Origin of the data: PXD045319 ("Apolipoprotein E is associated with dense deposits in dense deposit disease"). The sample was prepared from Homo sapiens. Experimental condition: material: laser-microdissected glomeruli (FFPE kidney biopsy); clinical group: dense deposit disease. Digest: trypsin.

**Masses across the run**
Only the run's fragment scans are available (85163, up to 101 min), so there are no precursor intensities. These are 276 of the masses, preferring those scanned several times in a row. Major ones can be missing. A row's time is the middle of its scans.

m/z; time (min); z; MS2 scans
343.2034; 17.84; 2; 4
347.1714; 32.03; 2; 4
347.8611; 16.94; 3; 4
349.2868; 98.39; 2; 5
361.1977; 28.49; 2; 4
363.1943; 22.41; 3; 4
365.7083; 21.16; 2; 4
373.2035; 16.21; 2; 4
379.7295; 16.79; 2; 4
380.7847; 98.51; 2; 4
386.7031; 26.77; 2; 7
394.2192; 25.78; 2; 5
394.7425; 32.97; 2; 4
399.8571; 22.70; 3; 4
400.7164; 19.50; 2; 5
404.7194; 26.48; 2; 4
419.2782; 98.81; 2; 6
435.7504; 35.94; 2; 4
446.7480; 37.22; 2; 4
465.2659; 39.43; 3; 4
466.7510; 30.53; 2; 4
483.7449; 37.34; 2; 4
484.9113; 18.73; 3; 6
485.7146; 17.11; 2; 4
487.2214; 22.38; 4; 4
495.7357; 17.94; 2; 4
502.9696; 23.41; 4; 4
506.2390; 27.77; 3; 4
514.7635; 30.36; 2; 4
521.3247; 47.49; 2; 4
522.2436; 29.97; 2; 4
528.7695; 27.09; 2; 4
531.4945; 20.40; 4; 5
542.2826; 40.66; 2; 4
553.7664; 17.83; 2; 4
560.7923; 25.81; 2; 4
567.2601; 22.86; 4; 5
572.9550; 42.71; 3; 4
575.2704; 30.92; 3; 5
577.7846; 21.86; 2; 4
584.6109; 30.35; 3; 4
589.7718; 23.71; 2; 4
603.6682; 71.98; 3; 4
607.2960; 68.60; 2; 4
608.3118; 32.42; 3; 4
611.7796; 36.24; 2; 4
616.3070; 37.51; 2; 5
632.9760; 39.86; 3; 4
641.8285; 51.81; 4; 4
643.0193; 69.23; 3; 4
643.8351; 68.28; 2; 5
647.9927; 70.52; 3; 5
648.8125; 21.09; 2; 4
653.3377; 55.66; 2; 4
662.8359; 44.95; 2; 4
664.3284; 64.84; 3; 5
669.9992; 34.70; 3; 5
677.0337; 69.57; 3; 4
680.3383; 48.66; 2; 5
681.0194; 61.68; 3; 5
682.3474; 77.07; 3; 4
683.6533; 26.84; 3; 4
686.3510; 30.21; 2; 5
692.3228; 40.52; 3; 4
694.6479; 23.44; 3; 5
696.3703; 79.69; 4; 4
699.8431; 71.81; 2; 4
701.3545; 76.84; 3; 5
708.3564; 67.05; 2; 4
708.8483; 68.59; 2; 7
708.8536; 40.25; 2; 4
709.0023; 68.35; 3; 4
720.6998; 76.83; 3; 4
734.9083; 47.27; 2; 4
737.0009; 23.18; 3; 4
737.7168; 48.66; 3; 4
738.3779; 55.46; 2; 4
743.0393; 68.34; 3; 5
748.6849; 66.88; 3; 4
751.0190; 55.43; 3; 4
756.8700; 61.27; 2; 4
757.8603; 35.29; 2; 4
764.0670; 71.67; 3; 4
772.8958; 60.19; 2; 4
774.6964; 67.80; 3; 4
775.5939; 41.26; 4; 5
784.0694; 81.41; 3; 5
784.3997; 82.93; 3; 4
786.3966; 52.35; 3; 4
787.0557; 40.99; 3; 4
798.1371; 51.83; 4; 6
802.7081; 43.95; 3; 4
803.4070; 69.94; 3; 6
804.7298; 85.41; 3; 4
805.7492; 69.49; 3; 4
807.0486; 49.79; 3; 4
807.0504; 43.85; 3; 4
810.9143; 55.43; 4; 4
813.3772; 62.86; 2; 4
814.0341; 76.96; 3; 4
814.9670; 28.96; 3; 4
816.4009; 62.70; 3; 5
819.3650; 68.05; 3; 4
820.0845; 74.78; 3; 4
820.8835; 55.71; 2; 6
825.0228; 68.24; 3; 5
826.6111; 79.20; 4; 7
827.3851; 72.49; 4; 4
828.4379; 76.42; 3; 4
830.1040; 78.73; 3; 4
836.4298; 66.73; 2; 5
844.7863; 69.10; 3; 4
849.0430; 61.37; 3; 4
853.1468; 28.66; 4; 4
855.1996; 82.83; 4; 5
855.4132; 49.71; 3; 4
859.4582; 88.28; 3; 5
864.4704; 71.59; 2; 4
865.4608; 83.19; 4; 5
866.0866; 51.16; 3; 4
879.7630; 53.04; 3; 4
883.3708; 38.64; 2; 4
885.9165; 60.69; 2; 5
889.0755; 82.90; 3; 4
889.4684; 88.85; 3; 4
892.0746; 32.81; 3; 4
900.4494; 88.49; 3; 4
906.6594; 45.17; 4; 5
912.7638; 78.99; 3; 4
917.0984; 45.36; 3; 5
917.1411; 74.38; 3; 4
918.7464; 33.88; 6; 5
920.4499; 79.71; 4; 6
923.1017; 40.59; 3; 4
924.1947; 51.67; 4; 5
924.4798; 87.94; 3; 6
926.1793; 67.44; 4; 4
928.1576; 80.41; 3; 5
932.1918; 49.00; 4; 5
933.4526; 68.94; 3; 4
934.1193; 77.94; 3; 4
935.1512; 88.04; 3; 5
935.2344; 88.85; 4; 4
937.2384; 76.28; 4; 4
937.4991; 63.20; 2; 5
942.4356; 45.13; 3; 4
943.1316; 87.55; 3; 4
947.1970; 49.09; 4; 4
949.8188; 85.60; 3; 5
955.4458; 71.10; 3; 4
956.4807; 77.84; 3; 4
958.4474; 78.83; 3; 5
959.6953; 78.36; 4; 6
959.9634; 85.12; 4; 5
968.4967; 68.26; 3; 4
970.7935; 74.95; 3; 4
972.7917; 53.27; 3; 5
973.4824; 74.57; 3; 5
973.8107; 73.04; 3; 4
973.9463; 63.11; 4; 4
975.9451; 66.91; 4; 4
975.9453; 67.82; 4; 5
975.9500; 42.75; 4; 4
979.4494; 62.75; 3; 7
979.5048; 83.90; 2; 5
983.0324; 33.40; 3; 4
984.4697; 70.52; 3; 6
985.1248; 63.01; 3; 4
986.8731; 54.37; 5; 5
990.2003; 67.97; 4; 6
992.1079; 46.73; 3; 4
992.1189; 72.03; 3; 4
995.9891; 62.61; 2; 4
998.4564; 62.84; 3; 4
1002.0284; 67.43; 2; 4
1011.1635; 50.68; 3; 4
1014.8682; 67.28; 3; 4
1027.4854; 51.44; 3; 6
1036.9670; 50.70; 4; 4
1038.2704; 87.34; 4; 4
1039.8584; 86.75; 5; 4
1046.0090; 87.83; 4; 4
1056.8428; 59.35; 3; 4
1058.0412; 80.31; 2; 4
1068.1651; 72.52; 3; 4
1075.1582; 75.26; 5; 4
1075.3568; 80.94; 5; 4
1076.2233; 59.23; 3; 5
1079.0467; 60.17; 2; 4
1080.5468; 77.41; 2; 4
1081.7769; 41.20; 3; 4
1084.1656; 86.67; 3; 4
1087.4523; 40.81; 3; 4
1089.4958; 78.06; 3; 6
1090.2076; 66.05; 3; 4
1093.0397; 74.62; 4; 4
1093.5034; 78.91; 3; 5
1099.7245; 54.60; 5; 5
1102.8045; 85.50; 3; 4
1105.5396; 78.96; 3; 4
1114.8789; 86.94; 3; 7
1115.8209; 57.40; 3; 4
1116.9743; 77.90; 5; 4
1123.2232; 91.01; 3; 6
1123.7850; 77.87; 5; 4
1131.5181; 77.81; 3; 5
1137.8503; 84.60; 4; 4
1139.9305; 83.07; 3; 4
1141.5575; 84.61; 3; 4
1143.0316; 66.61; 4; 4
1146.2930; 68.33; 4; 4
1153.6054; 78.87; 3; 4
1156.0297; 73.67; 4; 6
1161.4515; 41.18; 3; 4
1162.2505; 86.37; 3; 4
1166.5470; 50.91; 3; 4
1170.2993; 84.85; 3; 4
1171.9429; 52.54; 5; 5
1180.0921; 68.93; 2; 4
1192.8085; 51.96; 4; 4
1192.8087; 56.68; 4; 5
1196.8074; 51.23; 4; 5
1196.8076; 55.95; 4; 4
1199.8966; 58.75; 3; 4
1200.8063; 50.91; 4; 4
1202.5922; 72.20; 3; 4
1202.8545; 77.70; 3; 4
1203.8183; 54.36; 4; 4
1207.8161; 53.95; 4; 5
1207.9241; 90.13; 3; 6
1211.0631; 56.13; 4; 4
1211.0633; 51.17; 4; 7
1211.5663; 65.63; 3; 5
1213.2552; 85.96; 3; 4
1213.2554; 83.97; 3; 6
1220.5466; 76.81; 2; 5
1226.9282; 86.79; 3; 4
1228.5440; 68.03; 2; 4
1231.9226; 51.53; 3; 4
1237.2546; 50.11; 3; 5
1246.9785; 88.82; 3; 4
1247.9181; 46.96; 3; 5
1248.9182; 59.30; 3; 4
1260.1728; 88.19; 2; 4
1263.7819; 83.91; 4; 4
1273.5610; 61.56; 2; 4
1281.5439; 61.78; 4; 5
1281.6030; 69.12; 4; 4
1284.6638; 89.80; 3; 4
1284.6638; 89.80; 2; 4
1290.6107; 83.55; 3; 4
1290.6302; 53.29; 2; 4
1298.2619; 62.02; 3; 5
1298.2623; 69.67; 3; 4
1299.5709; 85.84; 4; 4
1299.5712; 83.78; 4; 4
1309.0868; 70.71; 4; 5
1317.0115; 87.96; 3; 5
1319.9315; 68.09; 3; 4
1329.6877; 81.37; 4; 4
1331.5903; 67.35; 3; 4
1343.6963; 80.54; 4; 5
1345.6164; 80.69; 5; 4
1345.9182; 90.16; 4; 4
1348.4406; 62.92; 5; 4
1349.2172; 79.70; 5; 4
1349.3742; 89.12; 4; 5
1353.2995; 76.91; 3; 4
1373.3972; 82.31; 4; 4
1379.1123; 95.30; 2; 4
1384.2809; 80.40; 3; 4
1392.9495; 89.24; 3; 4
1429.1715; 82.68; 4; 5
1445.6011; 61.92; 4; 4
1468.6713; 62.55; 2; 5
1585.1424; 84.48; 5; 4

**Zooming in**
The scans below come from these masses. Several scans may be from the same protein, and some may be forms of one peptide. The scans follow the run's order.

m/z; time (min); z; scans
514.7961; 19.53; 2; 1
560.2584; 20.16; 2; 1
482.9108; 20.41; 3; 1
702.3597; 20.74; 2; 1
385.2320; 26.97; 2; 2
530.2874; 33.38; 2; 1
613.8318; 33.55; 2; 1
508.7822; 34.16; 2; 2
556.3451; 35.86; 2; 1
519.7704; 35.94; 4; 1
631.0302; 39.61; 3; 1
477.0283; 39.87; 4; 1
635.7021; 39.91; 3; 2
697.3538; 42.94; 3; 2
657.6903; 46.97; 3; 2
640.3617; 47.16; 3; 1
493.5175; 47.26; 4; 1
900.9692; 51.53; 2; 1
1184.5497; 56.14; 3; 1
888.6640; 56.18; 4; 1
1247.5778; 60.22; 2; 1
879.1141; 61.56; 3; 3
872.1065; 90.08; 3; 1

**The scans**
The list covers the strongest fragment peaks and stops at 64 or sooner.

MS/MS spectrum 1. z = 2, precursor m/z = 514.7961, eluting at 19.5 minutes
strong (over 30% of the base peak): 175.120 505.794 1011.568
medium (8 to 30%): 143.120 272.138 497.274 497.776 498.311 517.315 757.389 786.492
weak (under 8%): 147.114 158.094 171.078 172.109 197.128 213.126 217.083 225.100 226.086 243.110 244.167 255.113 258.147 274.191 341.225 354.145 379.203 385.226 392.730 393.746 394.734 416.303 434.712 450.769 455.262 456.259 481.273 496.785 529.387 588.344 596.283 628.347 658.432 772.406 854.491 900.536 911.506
Likeliest peptide: QNQELK[Methyl]VR
Match probability: 90%
Alternatives: none found
Peaks accounted for:
- 158.09: y1-NH3
- 175.12: y1
- 225.10: b2-H2O
- 226.09: b2-NH3
- 243.11: b2
- 274.19: y2
- 354.15: b3-NH3
- 393.75: y6^2
- 416.30: y3
- 450.77: y7^2
- 505.79: precursor-H2O^2
- 529.39: y4
- 596.28: b5-NH3
- 658.43: y5
- 786.49: y6
- 854.49: b7
- 900.54: y7

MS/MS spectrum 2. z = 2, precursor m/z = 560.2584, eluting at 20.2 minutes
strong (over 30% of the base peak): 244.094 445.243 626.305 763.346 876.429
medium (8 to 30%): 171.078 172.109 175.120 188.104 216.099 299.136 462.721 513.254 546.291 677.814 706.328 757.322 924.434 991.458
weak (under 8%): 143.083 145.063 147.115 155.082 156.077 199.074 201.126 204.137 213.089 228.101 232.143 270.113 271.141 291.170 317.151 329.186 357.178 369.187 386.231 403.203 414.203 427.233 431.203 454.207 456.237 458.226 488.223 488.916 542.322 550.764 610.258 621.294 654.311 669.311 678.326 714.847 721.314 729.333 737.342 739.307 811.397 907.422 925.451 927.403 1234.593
Likeliest peptide: [Carbamidomethyl]-ADIGC[Carbamidomethyl]TPGSGK
Match probability: 85%
Alternatives: none found
Peaks accounted for:
- 145.06: internal GS
- 147.12: y1
- 155.08: internal PG
- 204.14: y2
- 216.10: a2
- 244.09: b2
- 291.17: y3
- 299.14: internal PGSG
- 329.19: a3
- 357.18: b3
- 414.20: b4
- 427.23: y5-H2O
- 445.24: y5
- 546.29: y6
- 706.33: y7
- 763.35: y8
- 876.43: y9
- 991.46: y10

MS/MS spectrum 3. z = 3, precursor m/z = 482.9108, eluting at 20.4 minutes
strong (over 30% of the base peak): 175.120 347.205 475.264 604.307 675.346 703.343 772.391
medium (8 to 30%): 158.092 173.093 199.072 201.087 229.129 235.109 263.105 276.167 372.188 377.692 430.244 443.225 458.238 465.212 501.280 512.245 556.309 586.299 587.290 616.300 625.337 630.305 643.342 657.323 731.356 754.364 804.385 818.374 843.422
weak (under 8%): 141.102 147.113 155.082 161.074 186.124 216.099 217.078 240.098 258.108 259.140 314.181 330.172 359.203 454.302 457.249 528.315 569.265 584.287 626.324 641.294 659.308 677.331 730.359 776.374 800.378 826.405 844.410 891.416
Likeliest peptide: [Carbamidomethyl]-KQELSEAEQATR
Match probability: 75%
Alternatives: K[Carbamidomethyl]QELSEAEQATR (prob. 10%)
Peaks accounted for (top candidate):
- 155.08: internal AT-H2O
- 158.09: y1-NH3
- 173.09: internal AT
- 175.12: y1
- 186.12: b1
- 201.09: internal EA
- 229.13: y4-H2O^2
- 240.10: internal QE-H2O
- 258.11: internal QE
- 259.14: y2-NH3
- 276.17: y2
- 314.18: b2
- 347.21: y3
- 377.69: b6-H2O^2
- 443.23: b3
- 457.25: y4-H2O
- 458.24: y4-NH3
- 475.26: y4
- 528.32: a4
- 556.31: b4
- 586.30: y5-H2O
- 604.31: y5
- 625.34: b5-H2O
- 643.34: b5
- 675.35: y6
- 772.39: b6
- 804.39: y7
- 843.42: b7
- 891.42: y8

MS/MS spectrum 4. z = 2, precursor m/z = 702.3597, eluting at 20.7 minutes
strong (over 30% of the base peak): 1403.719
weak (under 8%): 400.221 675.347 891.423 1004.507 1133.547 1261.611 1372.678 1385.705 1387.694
Likeliest peptide: K[Methyl]QELSEAEQATR
Match probability: 40%
Alternatives: none found
Peaks accounted for:
- 400.22: b3
- 675.35: y6
- 891.42: y8
- 1004.51: y9
- 1133.55: y10
- 1261.61: y11
- 1403.72: precursor

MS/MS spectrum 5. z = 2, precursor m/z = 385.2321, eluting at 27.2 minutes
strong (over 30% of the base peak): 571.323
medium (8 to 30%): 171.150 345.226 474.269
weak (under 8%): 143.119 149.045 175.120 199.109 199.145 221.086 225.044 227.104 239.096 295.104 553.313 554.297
Likeliest peptide: VVPEGIR
Match probability: 99%
Alternatives: none found
Peaks accounted for:
- 171.15: a2
- 175.12: y1
- 199.11: internal PE-CO
- 199.15: b2
- 227.10: internal PE
- 345.23: y3
- 474.27: y4
- 553.31: y5-H2O
- 554.30: y5-NH3
- 571.32: y5

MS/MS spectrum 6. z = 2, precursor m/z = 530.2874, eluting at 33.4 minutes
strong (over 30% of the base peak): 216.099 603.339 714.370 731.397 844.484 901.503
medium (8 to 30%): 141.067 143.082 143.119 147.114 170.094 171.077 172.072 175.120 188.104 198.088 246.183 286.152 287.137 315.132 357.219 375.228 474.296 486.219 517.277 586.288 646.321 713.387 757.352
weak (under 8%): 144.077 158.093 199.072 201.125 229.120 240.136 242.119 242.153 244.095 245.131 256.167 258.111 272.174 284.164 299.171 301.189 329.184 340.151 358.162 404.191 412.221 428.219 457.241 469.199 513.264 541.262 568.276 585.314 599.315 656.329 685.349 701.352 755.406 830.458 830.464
Likeliest peptide: [Carbamidomethyl]-TGLQEVEVK
Match probability: 90%
Alternatives: none found
Peaks accounted for:
- 147.11: y1
- 188.10: a2
- 198.09: b2-H2O
- 201.13: internal EV-CO
- 216.10: b2
- 229.12: internal EV
- 242.15: internal LQ
- 246.18: y2
- 258.11: internal QE
- 299.17: internal GLQ
- 301.19: a3
- 329.18: b3
- 340.15: internal EVE-H2O
- 357.22: y3-H2O
- 358.16: internal EVE
- 375.23: y3
- 428.22: internal GLQE
- 457.24: b4
- 474.30: y4
- 486.22: internal QEVE
- 568.28: b5-H2O
- 586.29: b5
- 603.34: y5
- 685.35: b6
- 713.39: y6-H2O
- 714.37: y6-NH3
- 731.40: y6
- 844.48: y7
- 901.50: y8

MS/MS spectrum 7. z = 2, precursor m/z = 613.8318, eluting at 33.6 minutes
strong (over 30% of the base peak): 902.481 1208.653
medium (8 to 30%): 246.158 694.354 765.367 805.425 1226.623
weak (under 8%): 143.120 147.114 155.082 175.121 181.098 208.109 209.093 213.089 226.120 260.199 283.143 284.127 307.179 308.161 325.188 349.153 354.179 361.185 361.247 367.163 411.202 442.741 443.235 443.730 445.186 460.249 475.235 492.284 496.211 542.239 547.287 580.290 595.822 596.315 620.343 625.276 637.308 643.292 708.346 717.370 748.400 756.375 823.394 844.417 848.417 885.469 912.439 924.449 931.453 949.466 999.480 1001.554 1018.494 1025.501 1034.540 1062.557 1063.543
Likeliest peptide: QPVPGQQMTLK
Match probability: 99%
Alternatives: none found
Peaks accounted for:
- 147.11: y1
- 155.08: internal PG
- 208.11: b2-H2O
- 209.09: b2-NH3
- 226.12: b2
- 260.20: y2
- 283.14: internal PGQ
- 307.18: b3-H2O
- 308.16: b3-NH3
- 325.19: b3
- 361.25: y3
- 411.20: internal PGQQ
- 442.74: y8-H2O^2
- 443.24: y8-NH3^2
- 445.19: internal GQQM
- 492.28: y4
- 542.24: internal PGQQM
- 620.34: y5
- 643.29: internal PGQQMT
- 717.37: b7-H2O
- 748.40: y6
- 805.43: y7
- 848.42: b8-H2O
- 885.47: y8-NH3
- 902.48: y8
- 949.47: b9-H2O
- 1001.55: y9
- 1062.56: b10-H2O
- 1063.54: b10-NH3
Likely also present: EATTEFSVDAR (2+), giving y1 175.12, y2 246.16, y3 361.19, y5 547.29, y6 694.35, y7 823.39, y8 924.45, y9 1025.50

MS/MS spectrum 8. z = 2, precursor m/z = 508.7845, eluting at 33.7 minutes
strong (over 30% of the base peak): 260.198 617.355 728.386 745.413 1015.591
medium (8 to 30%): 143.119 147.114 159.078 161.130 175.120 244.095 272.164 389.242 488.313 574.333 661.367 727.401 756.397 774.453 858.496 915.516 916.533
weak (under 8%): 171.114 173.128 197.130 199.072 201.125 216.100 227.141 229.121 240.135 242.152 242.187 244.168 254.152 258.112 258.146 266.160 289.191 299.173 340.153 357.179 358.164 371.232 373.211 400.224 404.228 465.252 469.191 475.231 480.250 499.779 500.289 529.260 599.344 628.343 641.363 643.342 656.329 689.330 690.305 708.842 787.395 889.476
Likeliest peptide: TGLQEVEVK[Methyl]
Match probability: 90%
Alternatives: none found
Peaks accounted for:
- 143.12: y1-H2O
- 159.08: b2
- 161.13: y1
- 171.11: internal GL
- 201.13: internal EV-CO
- 229.12: internal EV
- 242.15: internal LQ
- 242.19: y2-H2O
- 244.17: a3
- 254.15: b3-H2O
- 258.11: internal QE
- 260.20: y2
- 272.16: b3
- 299.17: internal GLQ
- 340.15: internal EVE-H2O
- 357.18: internal QEV
- 358.16: internal EVE
- 371.23: y3-H2O
- 373.21: y6^2
- 389.24: y3
- 400.22: b4
- 488.31: y4
- 499.78: precursor-H2O^2
- 529.26: b5
- 599.34: y5-H2O
- 617.36: y5
- 727.40: y6-H2O
- 728.39: y6-NH3
- 745.41: y6
- 858.50: y7
- 915.52: y8

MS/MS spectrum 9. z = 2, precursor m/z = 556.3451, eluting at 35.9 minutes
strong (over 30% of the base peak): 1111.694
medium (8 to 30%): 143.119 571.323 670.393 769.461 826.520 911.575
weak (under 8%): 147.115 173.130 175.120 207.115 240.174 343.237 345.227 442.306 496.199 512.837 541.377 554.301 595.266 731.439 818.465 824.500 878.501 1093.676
Relative to scan 5, the neutral mass is about 342.23 Da heavier. The peaks in common include scan 5's y1, y3 and y5. Shifted by that mass: that scan's b2 to 541.38 (b5 here).
Likeliest peptide: SLK[Methyl]VVPEGIR
Match probability: 90%
Alternatives: none found
Peaks accounted for:
- 173.13: a2
- 175.12: y1
- 343.24: b3
- 345.23: y3
- 442.31: b4
- 512.84: y9^2
- 541.38: b5
- 554.30: y5-NH3
- 571.32: y5
- 670.39: y6
- 769.46: y7
- 824.50: b8
- 911.58: y8
- 1111.69: precursor

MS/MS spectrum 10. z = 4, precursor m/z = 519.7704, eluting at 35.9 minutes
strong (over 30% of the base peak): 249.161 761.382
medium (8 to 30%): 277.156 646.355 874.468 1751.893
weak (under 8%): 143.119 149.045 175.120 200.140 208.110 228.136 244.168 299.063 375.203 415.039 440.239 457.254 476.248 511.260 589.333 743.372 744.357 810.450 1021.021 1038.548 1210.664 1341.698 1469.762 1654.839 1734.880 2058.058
Likeliest peptide: QPVPGQQMTLK[Methyl]IEGDHGAR
Match probability: 25%
Alternatives: QPVPGQQMTLKIE[Methyl]GDHGAR (prob. 5%)
Peaks accounted for (top candidate):
- 175.12: y1
- 208.11: b2-H2O
- 440.24: y4
- 1038.55: precursor^2
- 1210.66: y11
- 1341.70: y12
- 1469.76: y13
- 1654.84: y15
- 1734.88: y16-NH3
- 1751.89: y16

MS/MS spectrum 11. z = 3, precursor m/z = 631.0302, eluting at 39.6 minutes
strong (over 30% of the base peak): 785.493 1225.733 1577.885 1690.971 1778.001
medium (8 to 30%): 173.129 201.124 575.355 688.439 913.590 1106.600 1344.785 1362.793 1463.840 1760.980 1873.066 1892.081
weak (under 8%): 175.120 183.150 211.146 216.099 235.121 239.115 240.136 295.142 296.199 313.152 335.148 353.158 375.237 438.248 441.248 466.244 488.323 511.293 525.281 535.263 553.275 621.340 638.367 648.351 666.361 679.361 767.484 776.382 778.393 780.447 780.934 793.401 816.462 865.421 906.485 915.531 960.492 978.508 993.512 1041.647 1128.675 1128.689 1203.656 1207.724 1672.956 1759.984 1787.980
Likeliest peptide: LSINTHPSQKPLSITVR
Match probability: 99%
Alternatives: none found
Peaks accounted for:
- 173.13: a2
- 175.12: y1
- 183.15: internal PL-CO
- 201.12: b2
- 211.15: internal PL
- 216.10: internal NT
- 235.12: internal HP
- 239.12: internal TH
- 295.14: internal PSQ-H2O
- 296.20: b3-H2O
- 313.15: internal PSQ
- 335.15: internal NTH-H2O
- 353.16: internal NTH
- 375.24: y3
- 441.25: internal PSQK
- 466.24: internal INTH
- 488.32: y4
- 511.29: b5-H2O
- 575.36: y5
- 638.37: a6
- 648.35: b6-H2O
- 666.36: b6
- 688.44: y6
- 767.48: y7-H2O
- 780.45: y14-H2O^2
- 780.93: y14-NH3^2
- 785.49: y7
- 913.59: y8
- 960.49: b9-H2O
- 978.51: b9
- 1041.65: y9
- 1106.60: b10
- 1128.68: y10
- 1203.66: b11
- 1207.72: y11-H2O
- 1225.73: y11
- 1344.79: y12-H2O
- 1362.79: y12
- 1463.84: y13
- 1577.89: y14
- 1672.96: y15-H2O
- 1690.97: y15
- 1759.98: y16-H2O
- 1760.98: y16-NH3
- 1778.00: y16

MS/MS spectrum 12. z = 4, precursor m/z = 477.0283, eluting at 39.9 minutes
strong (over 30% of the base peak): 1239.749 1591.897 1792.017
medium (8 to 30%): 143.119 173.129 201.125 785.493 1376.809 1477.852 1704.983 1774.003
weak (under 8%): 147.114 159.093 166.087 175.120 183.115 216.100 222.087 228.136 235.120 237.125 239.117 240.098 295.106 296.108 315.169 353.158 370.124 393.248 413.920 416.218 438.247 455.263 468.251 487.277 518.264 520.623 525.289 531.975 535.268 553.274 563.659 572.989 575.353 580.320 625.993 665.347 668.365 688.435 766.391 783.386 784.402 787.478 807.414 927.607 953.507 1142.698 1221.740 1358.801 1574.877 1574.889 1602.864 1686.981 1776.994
Compared with scan 11, the neutral mass is about 14.02 Da heavier. The peaks in common include that scan's b2, y1, y5, y6 and y7. Shifted by that mass: that scan's y8 to 927.61, y10 to 1142.70, y11 to 1239.75, y12 to 1376.81, y13 to 1477.85.
Likeliest peptide: LSINTHPSQK[Methyl]PLSITVR
Match probability: 90%
Alternatives: none found
Peaks accounted for:
- 173.13: a2
- 175.12: y1
- 183.12: b2-H2O
- 201.13: b2
- 216.10: internal NT
- 228.14: internal IN
- 235.12: internal HP
- 239.12: internal TH
- 315.17: internal SIN
- 353.16: internal NTH
- 393.25: y7^2
- 413.92: y11^3
- 416.22: internal SINT
- 455.26: internal PSQK[Methyl]
- 575.35: y5
- 688.44: y6
- 785.49: y7
- 927.61: y8
- 1142.70: y10
- 1221.74: y11-H2O
- 1239.75: y11
- 1358.80: y12-H2O
- 1376.81: y12
- 1477.85: y13
- 1574.88: y14-NH3
- 1591.90: y14
- 1686.98: y15-H2O
- 1704.98: y15
- 1774.00: y16-H2O
- 1792.02: y16

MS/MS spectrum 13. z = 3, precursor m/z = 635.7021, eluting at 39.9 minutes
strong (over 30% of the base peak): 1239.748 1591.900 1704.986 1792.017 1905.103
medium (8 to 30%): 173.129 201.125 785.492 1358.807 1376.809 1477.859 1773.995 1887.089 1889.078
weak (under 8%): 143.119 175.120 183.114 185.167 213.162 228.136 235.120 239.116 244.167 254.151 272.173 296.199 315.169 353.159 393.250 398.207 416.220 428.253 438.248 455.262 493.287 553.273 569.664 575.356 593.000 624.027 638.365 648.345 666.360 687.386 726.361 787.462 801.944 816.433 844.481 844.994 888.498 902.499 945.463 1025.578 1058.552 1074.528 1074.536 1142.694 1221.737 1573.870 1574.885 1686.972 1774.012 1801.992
Same neutral mass as scan 12, at another charge and at about the same time. Recurring here: scan 12's y7^2, y10, y11, y12, y13, y14, y15 and y16.
Likeliest peptide: LSINTHPSQK[Methyl]PLSITVR
Match probability: 85%
Alternatives: none found
Peaks accounted for:
- 173.13: a2
- 175.12: y1
- 183.11: b2-H2O
- 201.13: b2
- 228.14: internal IN
- 235.12: internal HP
- 239.12: internal TH
- 296.20: b3-H2O
- 315.17: internal SIN
- 353.16: internal NTH
- 393.25: y7^2
- 416.22: internal SINT
- 428.25: b4
- 455.26: internal PSQK[Methyl]
- 575.36: y5
- 638.37: a6
- 648.35: b6-H2O
- 666.36: b6
- 785.49: y7
- 844.48: y15-NH3^2
- 1142.69: y10
- 1221.74: y11-H2O
- 1239.75: y11
- 1358.81: y12-H2O
- 1376.81: y12
- 1477.86: y13
- 1574.89: y14-NH3
- 1591.90: y14
- 1686.97: y15-H2O
- 1704.99: y15
- 1774.00: y16-H2O
- 1792.02: y16
- 1905.10: precursor

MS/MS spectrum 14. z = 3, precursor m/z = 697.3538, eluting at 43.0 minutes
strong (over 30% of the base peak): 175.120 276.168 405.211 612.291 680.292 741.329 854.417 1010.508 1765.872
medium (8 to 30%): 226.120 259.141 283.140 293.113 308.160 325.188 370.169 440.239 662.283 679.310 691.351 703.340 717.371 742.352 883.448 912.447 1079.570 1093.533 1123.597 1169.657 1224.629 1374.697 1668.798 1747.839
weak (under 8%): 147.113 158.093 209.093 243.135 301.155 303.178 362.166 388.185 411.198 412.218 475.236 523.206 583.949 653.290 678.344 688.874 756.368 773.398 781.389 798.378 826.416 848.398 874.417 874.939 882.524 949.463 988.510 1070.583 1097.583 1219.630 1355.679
Compared with scan 7, this peptide measures about 863.39 Da heavier. Recurring here: scan 7's b2 and b3. Shifted by that mass: that scan's y1 to 1010.51 (y9 here), y2 to 1123.60 (y10 here), y3 to 1224.63 (y11 here), y4 to 1355.68 (y12 here), y7 to 1668.80 (y15 here).
Likeliest peptide: QPVPGQQMTLK[Formyl]IEGDHGAR
Match probability: 90%
Alternatives: none found
Peaks accounted for:
- 158.09: y1-NH3
- 175.12: y1
- 209.09: b2-NH3
- 226.12: b2
- 243.14: internal IE
- 283.14: internal PGQ
- 303.18: y3
- 308.16: b3-NH3
- 325.19: b3
- 362.17: y7-H2O^2
- 405.21: b4-NH3
- 411.20: internal PGQQ
- 440.24: y4
- 612.29: y6
- 678.34: y12^2
- 691.35: precursor-H2O^3
- 717.37: b7-H2O
- 741.33: y7
- 854.42: y8
- 874.94: y16-NH3^2
- 883.45: y16^2
- 949.46: b9-H2O
- 1010.51: y9
- 1123.60: y10
- 1219.63: b11-NH3
- 1224.63: y11
- 1355.68: y12
- 1668.80: y15
- 1747.84: y16-H2O
- 1765.87: y16

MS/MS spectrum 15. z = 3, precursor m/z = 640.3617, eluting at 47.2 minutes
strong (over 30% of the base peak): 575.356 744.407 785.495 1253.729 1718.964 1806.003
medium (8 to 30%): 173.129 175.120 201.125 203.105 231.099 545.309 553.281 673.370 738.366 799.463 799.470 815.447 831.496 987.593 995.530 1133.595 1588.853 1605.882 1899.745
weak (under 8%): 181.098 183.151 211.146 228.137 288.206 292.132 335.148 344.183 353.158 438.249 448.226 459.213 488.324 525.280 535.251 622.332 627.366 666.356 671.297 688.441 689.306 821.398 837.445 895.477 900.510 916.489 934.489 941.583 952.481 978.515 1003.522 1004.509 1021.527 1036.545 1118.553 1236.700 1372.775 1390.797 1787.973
Against scan 11, this peptide measures about 27.99 Da heavier. The peaks in common include that scan's b2, b6, b9, y1, y4, y5, y6 and y7. Shifted by that mass: that scan's y8 to 941.58, y11 to 1253.73, y12 to 1390.80, y14 to 1605.88, y15 to 1718.96.
Likeliest peptide: LSINTHPSQK[Formyl]PLSITVR
Match probability: 90%
Alternatives: none found
Peaks accounted for:
- 173.13: a2
- 175.12: y1
- 183.15: internal PL-CO
- 201.13: b2
- 211.15: internal PL
- 228.14: internal IN
- 335.15: internal NTH-H2O
- 353.16: internal NTH
- 488.32: y4
- 575.36: y5
- 627.37: y11^2
- 666.36: b6
- 688.44: y6
- 785.50: y7
- 941.58: y8
- 978.52: b9
- 1236.70: y11-NH3
- 1253.73: y11
- 1372.78: y12-H2O
- 1390.80: y12
- 1588.85: y14-NH3
- 1605.88: y14
- 1718.96: y15
- 1787.97: y16-H2O
- 1806.00: y16

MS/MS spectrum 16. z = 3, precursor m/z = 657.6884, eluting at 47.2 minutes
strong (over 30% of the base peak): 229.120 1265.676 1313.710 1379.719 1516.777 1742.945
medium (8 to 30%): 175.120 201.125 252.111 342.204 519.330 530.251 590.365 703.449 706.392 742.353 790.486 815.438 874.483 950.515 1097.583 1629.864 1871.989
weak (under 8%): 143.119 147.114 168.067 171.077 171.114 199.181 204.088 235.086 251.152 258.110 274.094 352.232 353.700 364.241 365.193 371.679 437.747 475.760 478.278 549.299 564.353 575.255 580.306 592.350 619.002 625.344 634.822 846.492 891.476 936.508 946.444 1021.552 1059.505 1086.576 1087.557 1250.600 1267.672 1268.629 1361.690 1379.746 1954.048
Likeliest peptide: VELLHNPAFC[Carbamidomethyl]SLATTK[Methyl]R
Match probability: 85%
Alternatives: none found
Peaks accounted for:
- 175.12: y1
- 201.13: a2
- 229.12: b2
- 251.15: internal LH
- 252.11: internal HN
- 342.20: b3
- 352.23: y6^2
- 353.70: b6^2
- 365.19: internal LHN
- 437.75: b8^2
- 475.76: y8^2
- 478.28: internal LLHN
- 519.33: y4
- 549.30: y9^2
- 564.35: a5
- 590.37: y5
- 592.35: b5
- 703.45: y6
- 706.39: b6
- 790.49: y7
- 815.44: y14^2
- 846.49: a8
- 874.48: b8
- 936.51: y16^2
- 950.52: y8
- 1021.55: b9
- 1097.58: y9
- 1250.60: b11-H2O
- 1265.68: y11
- 1268.63: b11
- 1379.72: y12
- 1516.78: y13
- 1629.86: y14
- 1742.95: y15
- 1871.99: y16

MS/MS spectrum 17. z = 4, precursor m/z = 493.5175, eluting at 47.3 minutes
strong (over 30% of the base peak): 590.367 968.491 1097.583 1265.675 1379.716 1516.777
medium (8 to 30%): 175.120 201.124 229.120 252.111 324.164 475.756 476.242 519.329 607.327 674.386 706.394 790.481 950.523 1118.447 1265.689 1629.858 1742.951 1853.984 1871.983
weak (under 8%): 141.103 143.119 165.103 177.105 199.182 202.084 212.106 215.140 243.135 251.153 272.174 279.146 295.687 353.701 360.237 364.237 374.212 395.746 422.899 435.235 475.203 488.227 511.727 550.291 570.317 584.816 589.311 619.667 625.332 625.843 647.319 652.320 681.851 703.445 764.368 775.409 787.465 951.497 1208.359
Same neutral mass as scan 16, in a different charge state and at about the same time. Recurring here: that scan's y8^2, y9, y11, y12, y13, y14, y15 and y16.
Likeliest peptide: VELLHNPAFC[Carbamidomethyl]SLATTK[Methyl]R
Match probability: 85%
Alternatives: none found
Peaks accounted for:
- 175.12: y1
- 201.12: a2
- 212.11: internal NP
- 215.14: internal EL-CO
- 229.12: b2
- 243.14: internal EL
- 251.15: internal LH
- 252.11: internal HN
- 295.69: y5^2
- 353.70: b6^2
- 364.24: internal LLH
- 395.75: y7^2
- 475.76: y8^2
- 519.33: y4
- 584.82: y10^2
- 590.37: y5
- 681.85: y12-NH3^2
- 703.45: y6
- 706.39: b6
- 790.48: y7
- 950.52: y8
- 1097.58: y9
- 1265.68: y11
- 1379.72: y12
- 1516.78: y13
- 1629.86: y14
- 1742.95: y15
- 1853.98: y16-H2O
- 1871.98: y16

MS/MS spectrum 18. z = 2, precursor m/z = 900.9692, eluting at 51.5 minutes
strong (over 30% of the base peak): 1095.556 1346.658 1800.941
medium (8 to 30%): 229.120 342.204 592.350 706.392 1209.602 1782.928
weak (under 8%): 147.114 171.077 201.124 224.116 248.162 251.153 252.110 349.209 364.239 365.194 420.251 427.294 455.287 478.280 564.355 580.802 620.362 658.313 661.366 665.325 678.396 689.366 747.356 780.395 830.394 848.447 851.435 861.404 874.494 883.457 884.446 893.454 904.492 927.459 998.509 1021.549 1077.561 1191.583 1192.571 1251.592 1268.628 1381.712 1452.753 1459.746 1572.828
Relative to scan 17, the neutral mass is about 170.12 Da lighter. Recurring here: that scan's b2 and b6. Shifted by that mass: that scan's y4 to 349.21 (y3 here), y5 to 420.25 (y4 here), y7 to 620.36 (y6 here), y8 to 780.40 (y7 here), y9 to 927.46 (y8 here).
Likeliest peptide: VELLHNPAFC[Carbamidomethyl]SLATTK
Match probability: 99%
Alternatives: none found
Peaks accounted for:
- 147.11: y1
- 201.12: a2
- 224.12: internal HN-CO
- 229.12: b2
- 248.16: y2
- 251.15: internal LH
- 252.11: internal HN
- 342.20: b3
- 349.21: y3
- 364.24: internal LLH
- 365.19: internal LHN
- 420.25: y4
- 427.29: a4
- 455.29: b4
- 478.28: internal LLHN
- 564.36: a5
- 592.35: b5
- 620.36: y6
- 665.33: y12-NH3^2
- 678.40: a6
- 689.37: b6-NH3
- 706.39: b6
- 780.40: y7
- 851.44: y15^2
- 874.49: b8
- 927.46: y8
- 998.51: y9
- 1021.55: b9
- 1077.56: y10-H2O
- 1095.56: y10
- 1191.58: y11-H2O
- 1192.57: y11-NH3
- 1209.60: y11
- 1251.59: b11-NH3
- 1268.63: b11
- 1346.66: y12
- 1381.71: b12
- 1452.75: b13
- 1459.75: y13
- 1572.83: y14
- 1800.94: precursor

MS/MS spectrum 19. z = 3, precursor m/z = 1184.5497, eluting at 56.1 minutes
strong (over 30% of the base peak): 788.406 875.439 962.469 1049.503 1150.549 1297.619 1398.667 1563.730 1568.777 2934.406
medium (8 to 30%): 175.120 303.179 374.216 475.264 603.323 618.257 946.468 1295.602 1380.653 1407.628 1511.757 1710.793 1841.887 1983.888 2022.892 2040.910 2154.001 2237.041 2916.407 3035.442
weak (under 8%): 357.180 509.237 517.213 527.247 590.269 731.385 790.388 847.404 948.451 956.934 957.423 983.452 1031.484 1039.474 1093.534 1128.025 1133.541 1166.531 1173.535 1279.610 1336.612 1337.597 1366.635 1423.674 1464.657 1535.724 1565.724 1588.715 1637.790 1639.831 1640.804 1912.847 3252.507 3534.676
Likeliest peptide: ADIGC[Carbamidomethyl]TPGSGK[Methyl]DYAGVFSDAGLTFTSSSGQQTAQR
Match probability: 70%
Alternatives: ADIGC[Carbamidomethyl]TPGSGKD[Methyl]YAGVFSDAGLTFTSSSGQQTAQR (prob. 10%)
Peaks accounted for (top candidate):
- 175.12: y1
- 303.18: y2
- 357.18: b4
- 374.22: y3
- 475.26: y4
- 517.21: b5
- 603.32: y5
- 618.26: b6
- 731.39: y6
- 788.41: y7
- 875.44: y8
- 956.93: b19^2
- 962.47: y9
- 983.45: b20-H2O^2
- 1031.48: y10-H2O
- 1049.50: y10
- 1128.03: b23^2
- 1150.55: y11
- 1173.54: b12
- 1279.61: y12-H2O
- 1295.60: b26^2
- 1297.62: y12
- 1380.65: y13-H2O
- 1398.67: y13
- 1407.63: b14
- 1464.66: b15
- 1511.76: y14
- 1535.72: a16
- 1563.73: b16
- 1568.78: y15
- 1639.83: y16
- 1710.79: b17
- 1841.89: y18
- 1912.85: b19
- 1983.89: b20
- 2022.89: b21-H2O
- 2040.91: b21
- 2154.00: b22
- 2237.04: b23-H2O
- 2916.41: y29-H2O
- 2934.41: y29
- 3035.44: y30
- 3252.51: y32

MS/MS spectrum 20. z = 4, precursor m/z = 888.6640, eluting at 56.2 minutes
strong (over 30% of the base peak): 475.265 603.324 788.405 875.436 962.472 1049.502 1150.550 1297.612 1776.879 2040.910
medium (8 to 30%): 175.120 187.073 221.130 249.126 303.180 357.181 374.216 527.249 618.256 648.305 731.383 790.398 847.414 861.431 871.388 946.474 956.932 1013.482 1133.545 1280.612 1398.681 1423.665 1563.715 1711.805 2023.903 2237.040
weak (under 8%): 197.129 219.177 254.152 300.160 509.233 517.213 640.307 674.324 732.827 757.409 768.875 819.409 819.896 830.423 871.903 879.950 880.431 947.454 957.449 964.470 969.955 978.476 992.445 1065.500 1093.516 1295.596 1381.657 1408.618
Likeliest peptide: ADIGC[Carbamidomethyl]TPGSGK[Methyl]DYAGVFSDAGLTFTSSSGQQTAQR
Match probability: 70%
Alternatives: ADIGC[Carbamidomethyl]TPGSGKD[Methyl]YAGVFSDAGLTFTSSSGQQTAQR (prob. 10%)
Peaks accounted for (top candidate):
- 175.12: y1
- 187.07: b2
- 221.13: internal TF-CO
- 249.13: internal TF
- 300.16: b3
- 303.18: y2
- 357.18: b4
- 374.22: y3
- 475.27: y4
- 517.21: b5
- 603.32: y5
- 618.26: b6
- 640.31: y12-H2O^2
- 731.38: y6
- 732.83: b15^2
- 788.41: y7
- 875.44: y8
- 956.93: b19^2
- 962.47: y9
- 992.45: b20^2
- 1049.50: y10
- 1150.55: y11
- 1295.60: b26^2
- 1297.61: y12
- 1381.66: y13-NH3
- 1398.68: y13
- 1563.72: b16
- 2023.90: b21-NH3
- 2040.91: b21
- 2237.04: b23-H2O

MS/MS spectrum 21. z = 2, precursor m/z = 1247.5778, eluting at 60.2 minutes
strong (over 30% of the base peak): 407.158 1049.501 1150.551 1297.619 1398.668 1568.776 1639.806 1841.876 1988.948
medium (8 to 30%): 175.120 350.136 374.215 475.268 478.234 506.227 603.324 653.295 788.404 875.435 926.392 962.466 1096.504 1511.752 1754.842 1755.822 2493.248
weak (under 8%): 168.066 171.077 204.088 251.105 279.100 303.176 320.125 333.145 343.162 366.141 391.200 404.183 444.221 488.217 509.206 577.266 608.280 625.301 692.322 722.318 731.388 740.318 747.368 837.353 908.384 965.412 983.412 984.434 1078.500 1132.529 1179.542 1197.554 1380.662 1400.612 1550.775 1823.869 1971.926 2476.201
Likeliest peptide: DYAGVFSDAGLTFTSSSGQQTAQR
Match probability: 99%
Alternatives: none found
Peaks accounted for:
- 175.12: y1
- 251.11: a2
- 279.10: b2
- 303.18: y2
- 350.14: b3
- 374.22: y3
- 391.20: internal YAGV
- 407.16: b4
- 475.27: y4
- 478.23: a5
- 488.22: b5-H2O
- 506.23: b5
- 603.32: y5
- 625.30: a6
- 653.30: b6
- 722.32: b7-H2O
- 731.39: y6
- 740.32: b7
- 747.37: y14-H2O^2
- 788.40: y7
- 837.35: b8-H2O
- 875.44: y8
- 908.38: b9-H2O
- 926.39: b9
- 962.47: y9
- 965.41: b10-H2O
- 983.41: b10
- 1049.50: y10
- 1078.50: b11-H2O
- 1096.50: b11
- 1132.53: y11-H2O
- 1150.55: y11
- 1179.54: b12-H2O
- 1197.55: b12
- 1297.62: y12
- 1380.66: y13-H2O
- 1398.67: y13
- 1511.75: y14
- 1550.78: y15-H2O
- 1568.78: y15
- 1639.81: y16
- 1754.84: y17
- 1823.87: y18-H2O
- 1841.88: y18
- 1971.93: y19-NH3
- 1988.95: y19

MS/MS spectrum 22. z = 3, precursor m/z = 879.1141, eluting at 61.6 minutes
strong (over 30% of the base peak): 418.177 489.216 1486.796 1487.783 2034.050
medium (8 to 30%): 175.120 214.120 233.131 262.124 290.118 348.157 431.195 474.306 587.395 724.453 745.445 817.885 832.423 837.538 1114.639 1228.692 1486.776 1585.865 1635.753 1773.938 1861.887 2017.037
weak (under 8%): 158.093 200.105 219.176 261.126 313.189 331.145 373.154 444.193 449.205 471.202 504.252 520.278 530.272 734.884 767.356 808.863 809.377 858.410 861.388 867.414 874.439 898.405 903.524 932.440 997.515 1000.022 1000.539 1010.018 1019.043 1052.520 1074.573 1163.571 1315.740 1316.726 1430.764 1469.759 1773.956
Likeliest peptide: [Carbamidomethyl]-TMQALPYSTVGNSNNYLHLSVLR
Match probability: 70%
Alternatives: none found
Peaks accounted for:
- 158.09: y1-NH3
- 175.12: y1
- 200.11: internal QA
- 233.13: internal PY-CO
- 261.13: internal PY
- 262.12: a2
- 290.12: b2
- 313.19: internal QAL
- 331.15: internal MQA
- 348.16: internal PYS
- 418.18: b3
- 449.21: internal PYST
- 471.20: b4-H2O
- 474.31: y4
- 489.22: b4
- 587.40: y5
- 724.45: y6
- 734.88: y13-H2O^2
- 837.54: y7
- 932.44: b8-NH3
- 1114.64: y9
- 1228.69: y10
- 1315.74: y11
- 1469.76: y13-NH3
- 1486.78: y13
- 1585.87: y14
- 1635.75: b15
- 1773.94: y16
- 2017.04: y18-NH3
- 2034.05: y18

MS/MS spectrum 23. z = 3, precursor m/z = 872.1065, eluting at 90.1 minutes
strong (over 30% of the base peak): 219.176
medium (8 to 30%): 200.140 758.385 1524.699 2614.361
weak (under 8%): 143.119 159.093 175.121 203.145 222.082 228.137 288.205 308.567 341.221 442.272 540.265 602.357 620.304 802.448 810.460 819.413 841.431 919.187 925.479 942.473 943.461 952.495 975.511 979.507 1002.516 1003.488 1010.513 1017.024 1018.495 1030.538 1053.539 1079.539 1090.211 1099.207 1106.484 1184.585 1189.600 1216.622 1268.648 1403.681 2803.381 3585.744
Likeliest peptide: K[Methyl]GIC[Carbamidomethyl]VADPFEVTVMQDFFIDLR
Match probability: 40%
Alternatives: none found
Peaks accounted for:
- 175.12: y1
- 200.14: b2
- 288.21: y2
- 758.39: b7
- 810.46: y6
- 925.48: y7
- 1002.52: b9
- 1053.54: y8
- 1184.59: y9

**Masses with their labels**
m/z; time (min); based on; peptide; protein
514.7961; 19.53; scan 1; QNQELK[Methyl]VR; C3
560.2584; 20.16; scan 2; [Carbamidomethyl]-ADIGC[Carbamidomethyl]TPGSGK; C3
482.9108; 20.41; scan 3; [Carbamidomethyl]-KQELSEAEQATR (site uncertain); C3
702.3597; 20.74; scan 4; K[Methyl]QELSEAEQATR (only a guess); C3, if the peptide is right
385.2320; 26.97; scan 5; VVPEGIR; C3
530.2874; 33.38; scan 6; [Carbamidomethyl]-TGLQEVEVK; C3
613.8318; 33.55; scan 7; QPVPGQQMTLK; C3
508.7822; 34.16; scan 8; TGLQEVEVK[Methyl]; C3
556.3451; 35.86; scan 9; SLK[Methyl]VVPEGIR; C3
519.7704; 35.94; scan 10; QPVPGQQMTLK[Methyl]IEGDHGAR (only a guess); C3, if the peptide is right
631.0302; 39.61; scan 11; LSINTHPSQKPLSITVR; C3
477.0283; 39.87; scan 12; LSINTHPSQK[Methyl]PLSITVR; C3
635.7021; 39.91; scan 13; LSINTHPSQK[Methyl]PLSITVR; C3
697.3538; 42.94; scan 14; QPVPGQQMTLK[Formyl]IEGDHGAR; C3
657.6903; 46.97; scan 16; VELLHNPAFC[Carbamidomethyl]SLATTK[Methyl]R; C3
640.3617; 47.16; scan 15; LSINTHPSQK[Formyl]PLSITVR; C3
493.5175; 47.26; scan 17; VELLHNPAFC[Carbamidomethyl]SLATTK[Methyl]R; C3
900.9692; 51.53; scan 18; VELLHNPAFC[Carbamidomethyl]SLATTK; C3
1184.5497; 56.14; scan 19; ADIGC[Carbamidomethyl]TPGSGK[Methyl]DYAGVFSDAGLTFTSSSGQQTAQR (site uncertain); C3
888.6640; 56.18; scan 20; ADIGC[Carbamidomethyl]TPGSGK[Methyl]DYAGVFSDAGLTFTSSSGQQTAQR (uncertain); C3, if the peptide is right
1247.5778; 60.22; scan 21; DYAGVFSDAGLTFTSSSGQQTAQR; C3
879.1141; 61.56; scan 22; [Carbamidomethyl]-TMQALPYSTVGNSNNYLHLSVLR (uncertain); C3, if the peptide is right
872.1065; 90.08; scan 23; K[Methyl]GIC[Carbamidomethyl]VADPFEVTVMQDFFIDLR (only a guess); C3, if the peptide is right

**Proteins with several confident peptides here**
- Scans 1, 2, 3, 5, 6, 7, 8, 9, 11, 12, 13, 14, 15, 16, 17, 18, 19 and 21: 13 peptides of Complement C3 (C3, P01024). These scans cover residues 409-425, 428-439, 574-592, 623-657, 856-880, 905-913 and 928-937 of its 1663 residues. Scans 4, 10, 20, 22 and 23 may belong here too.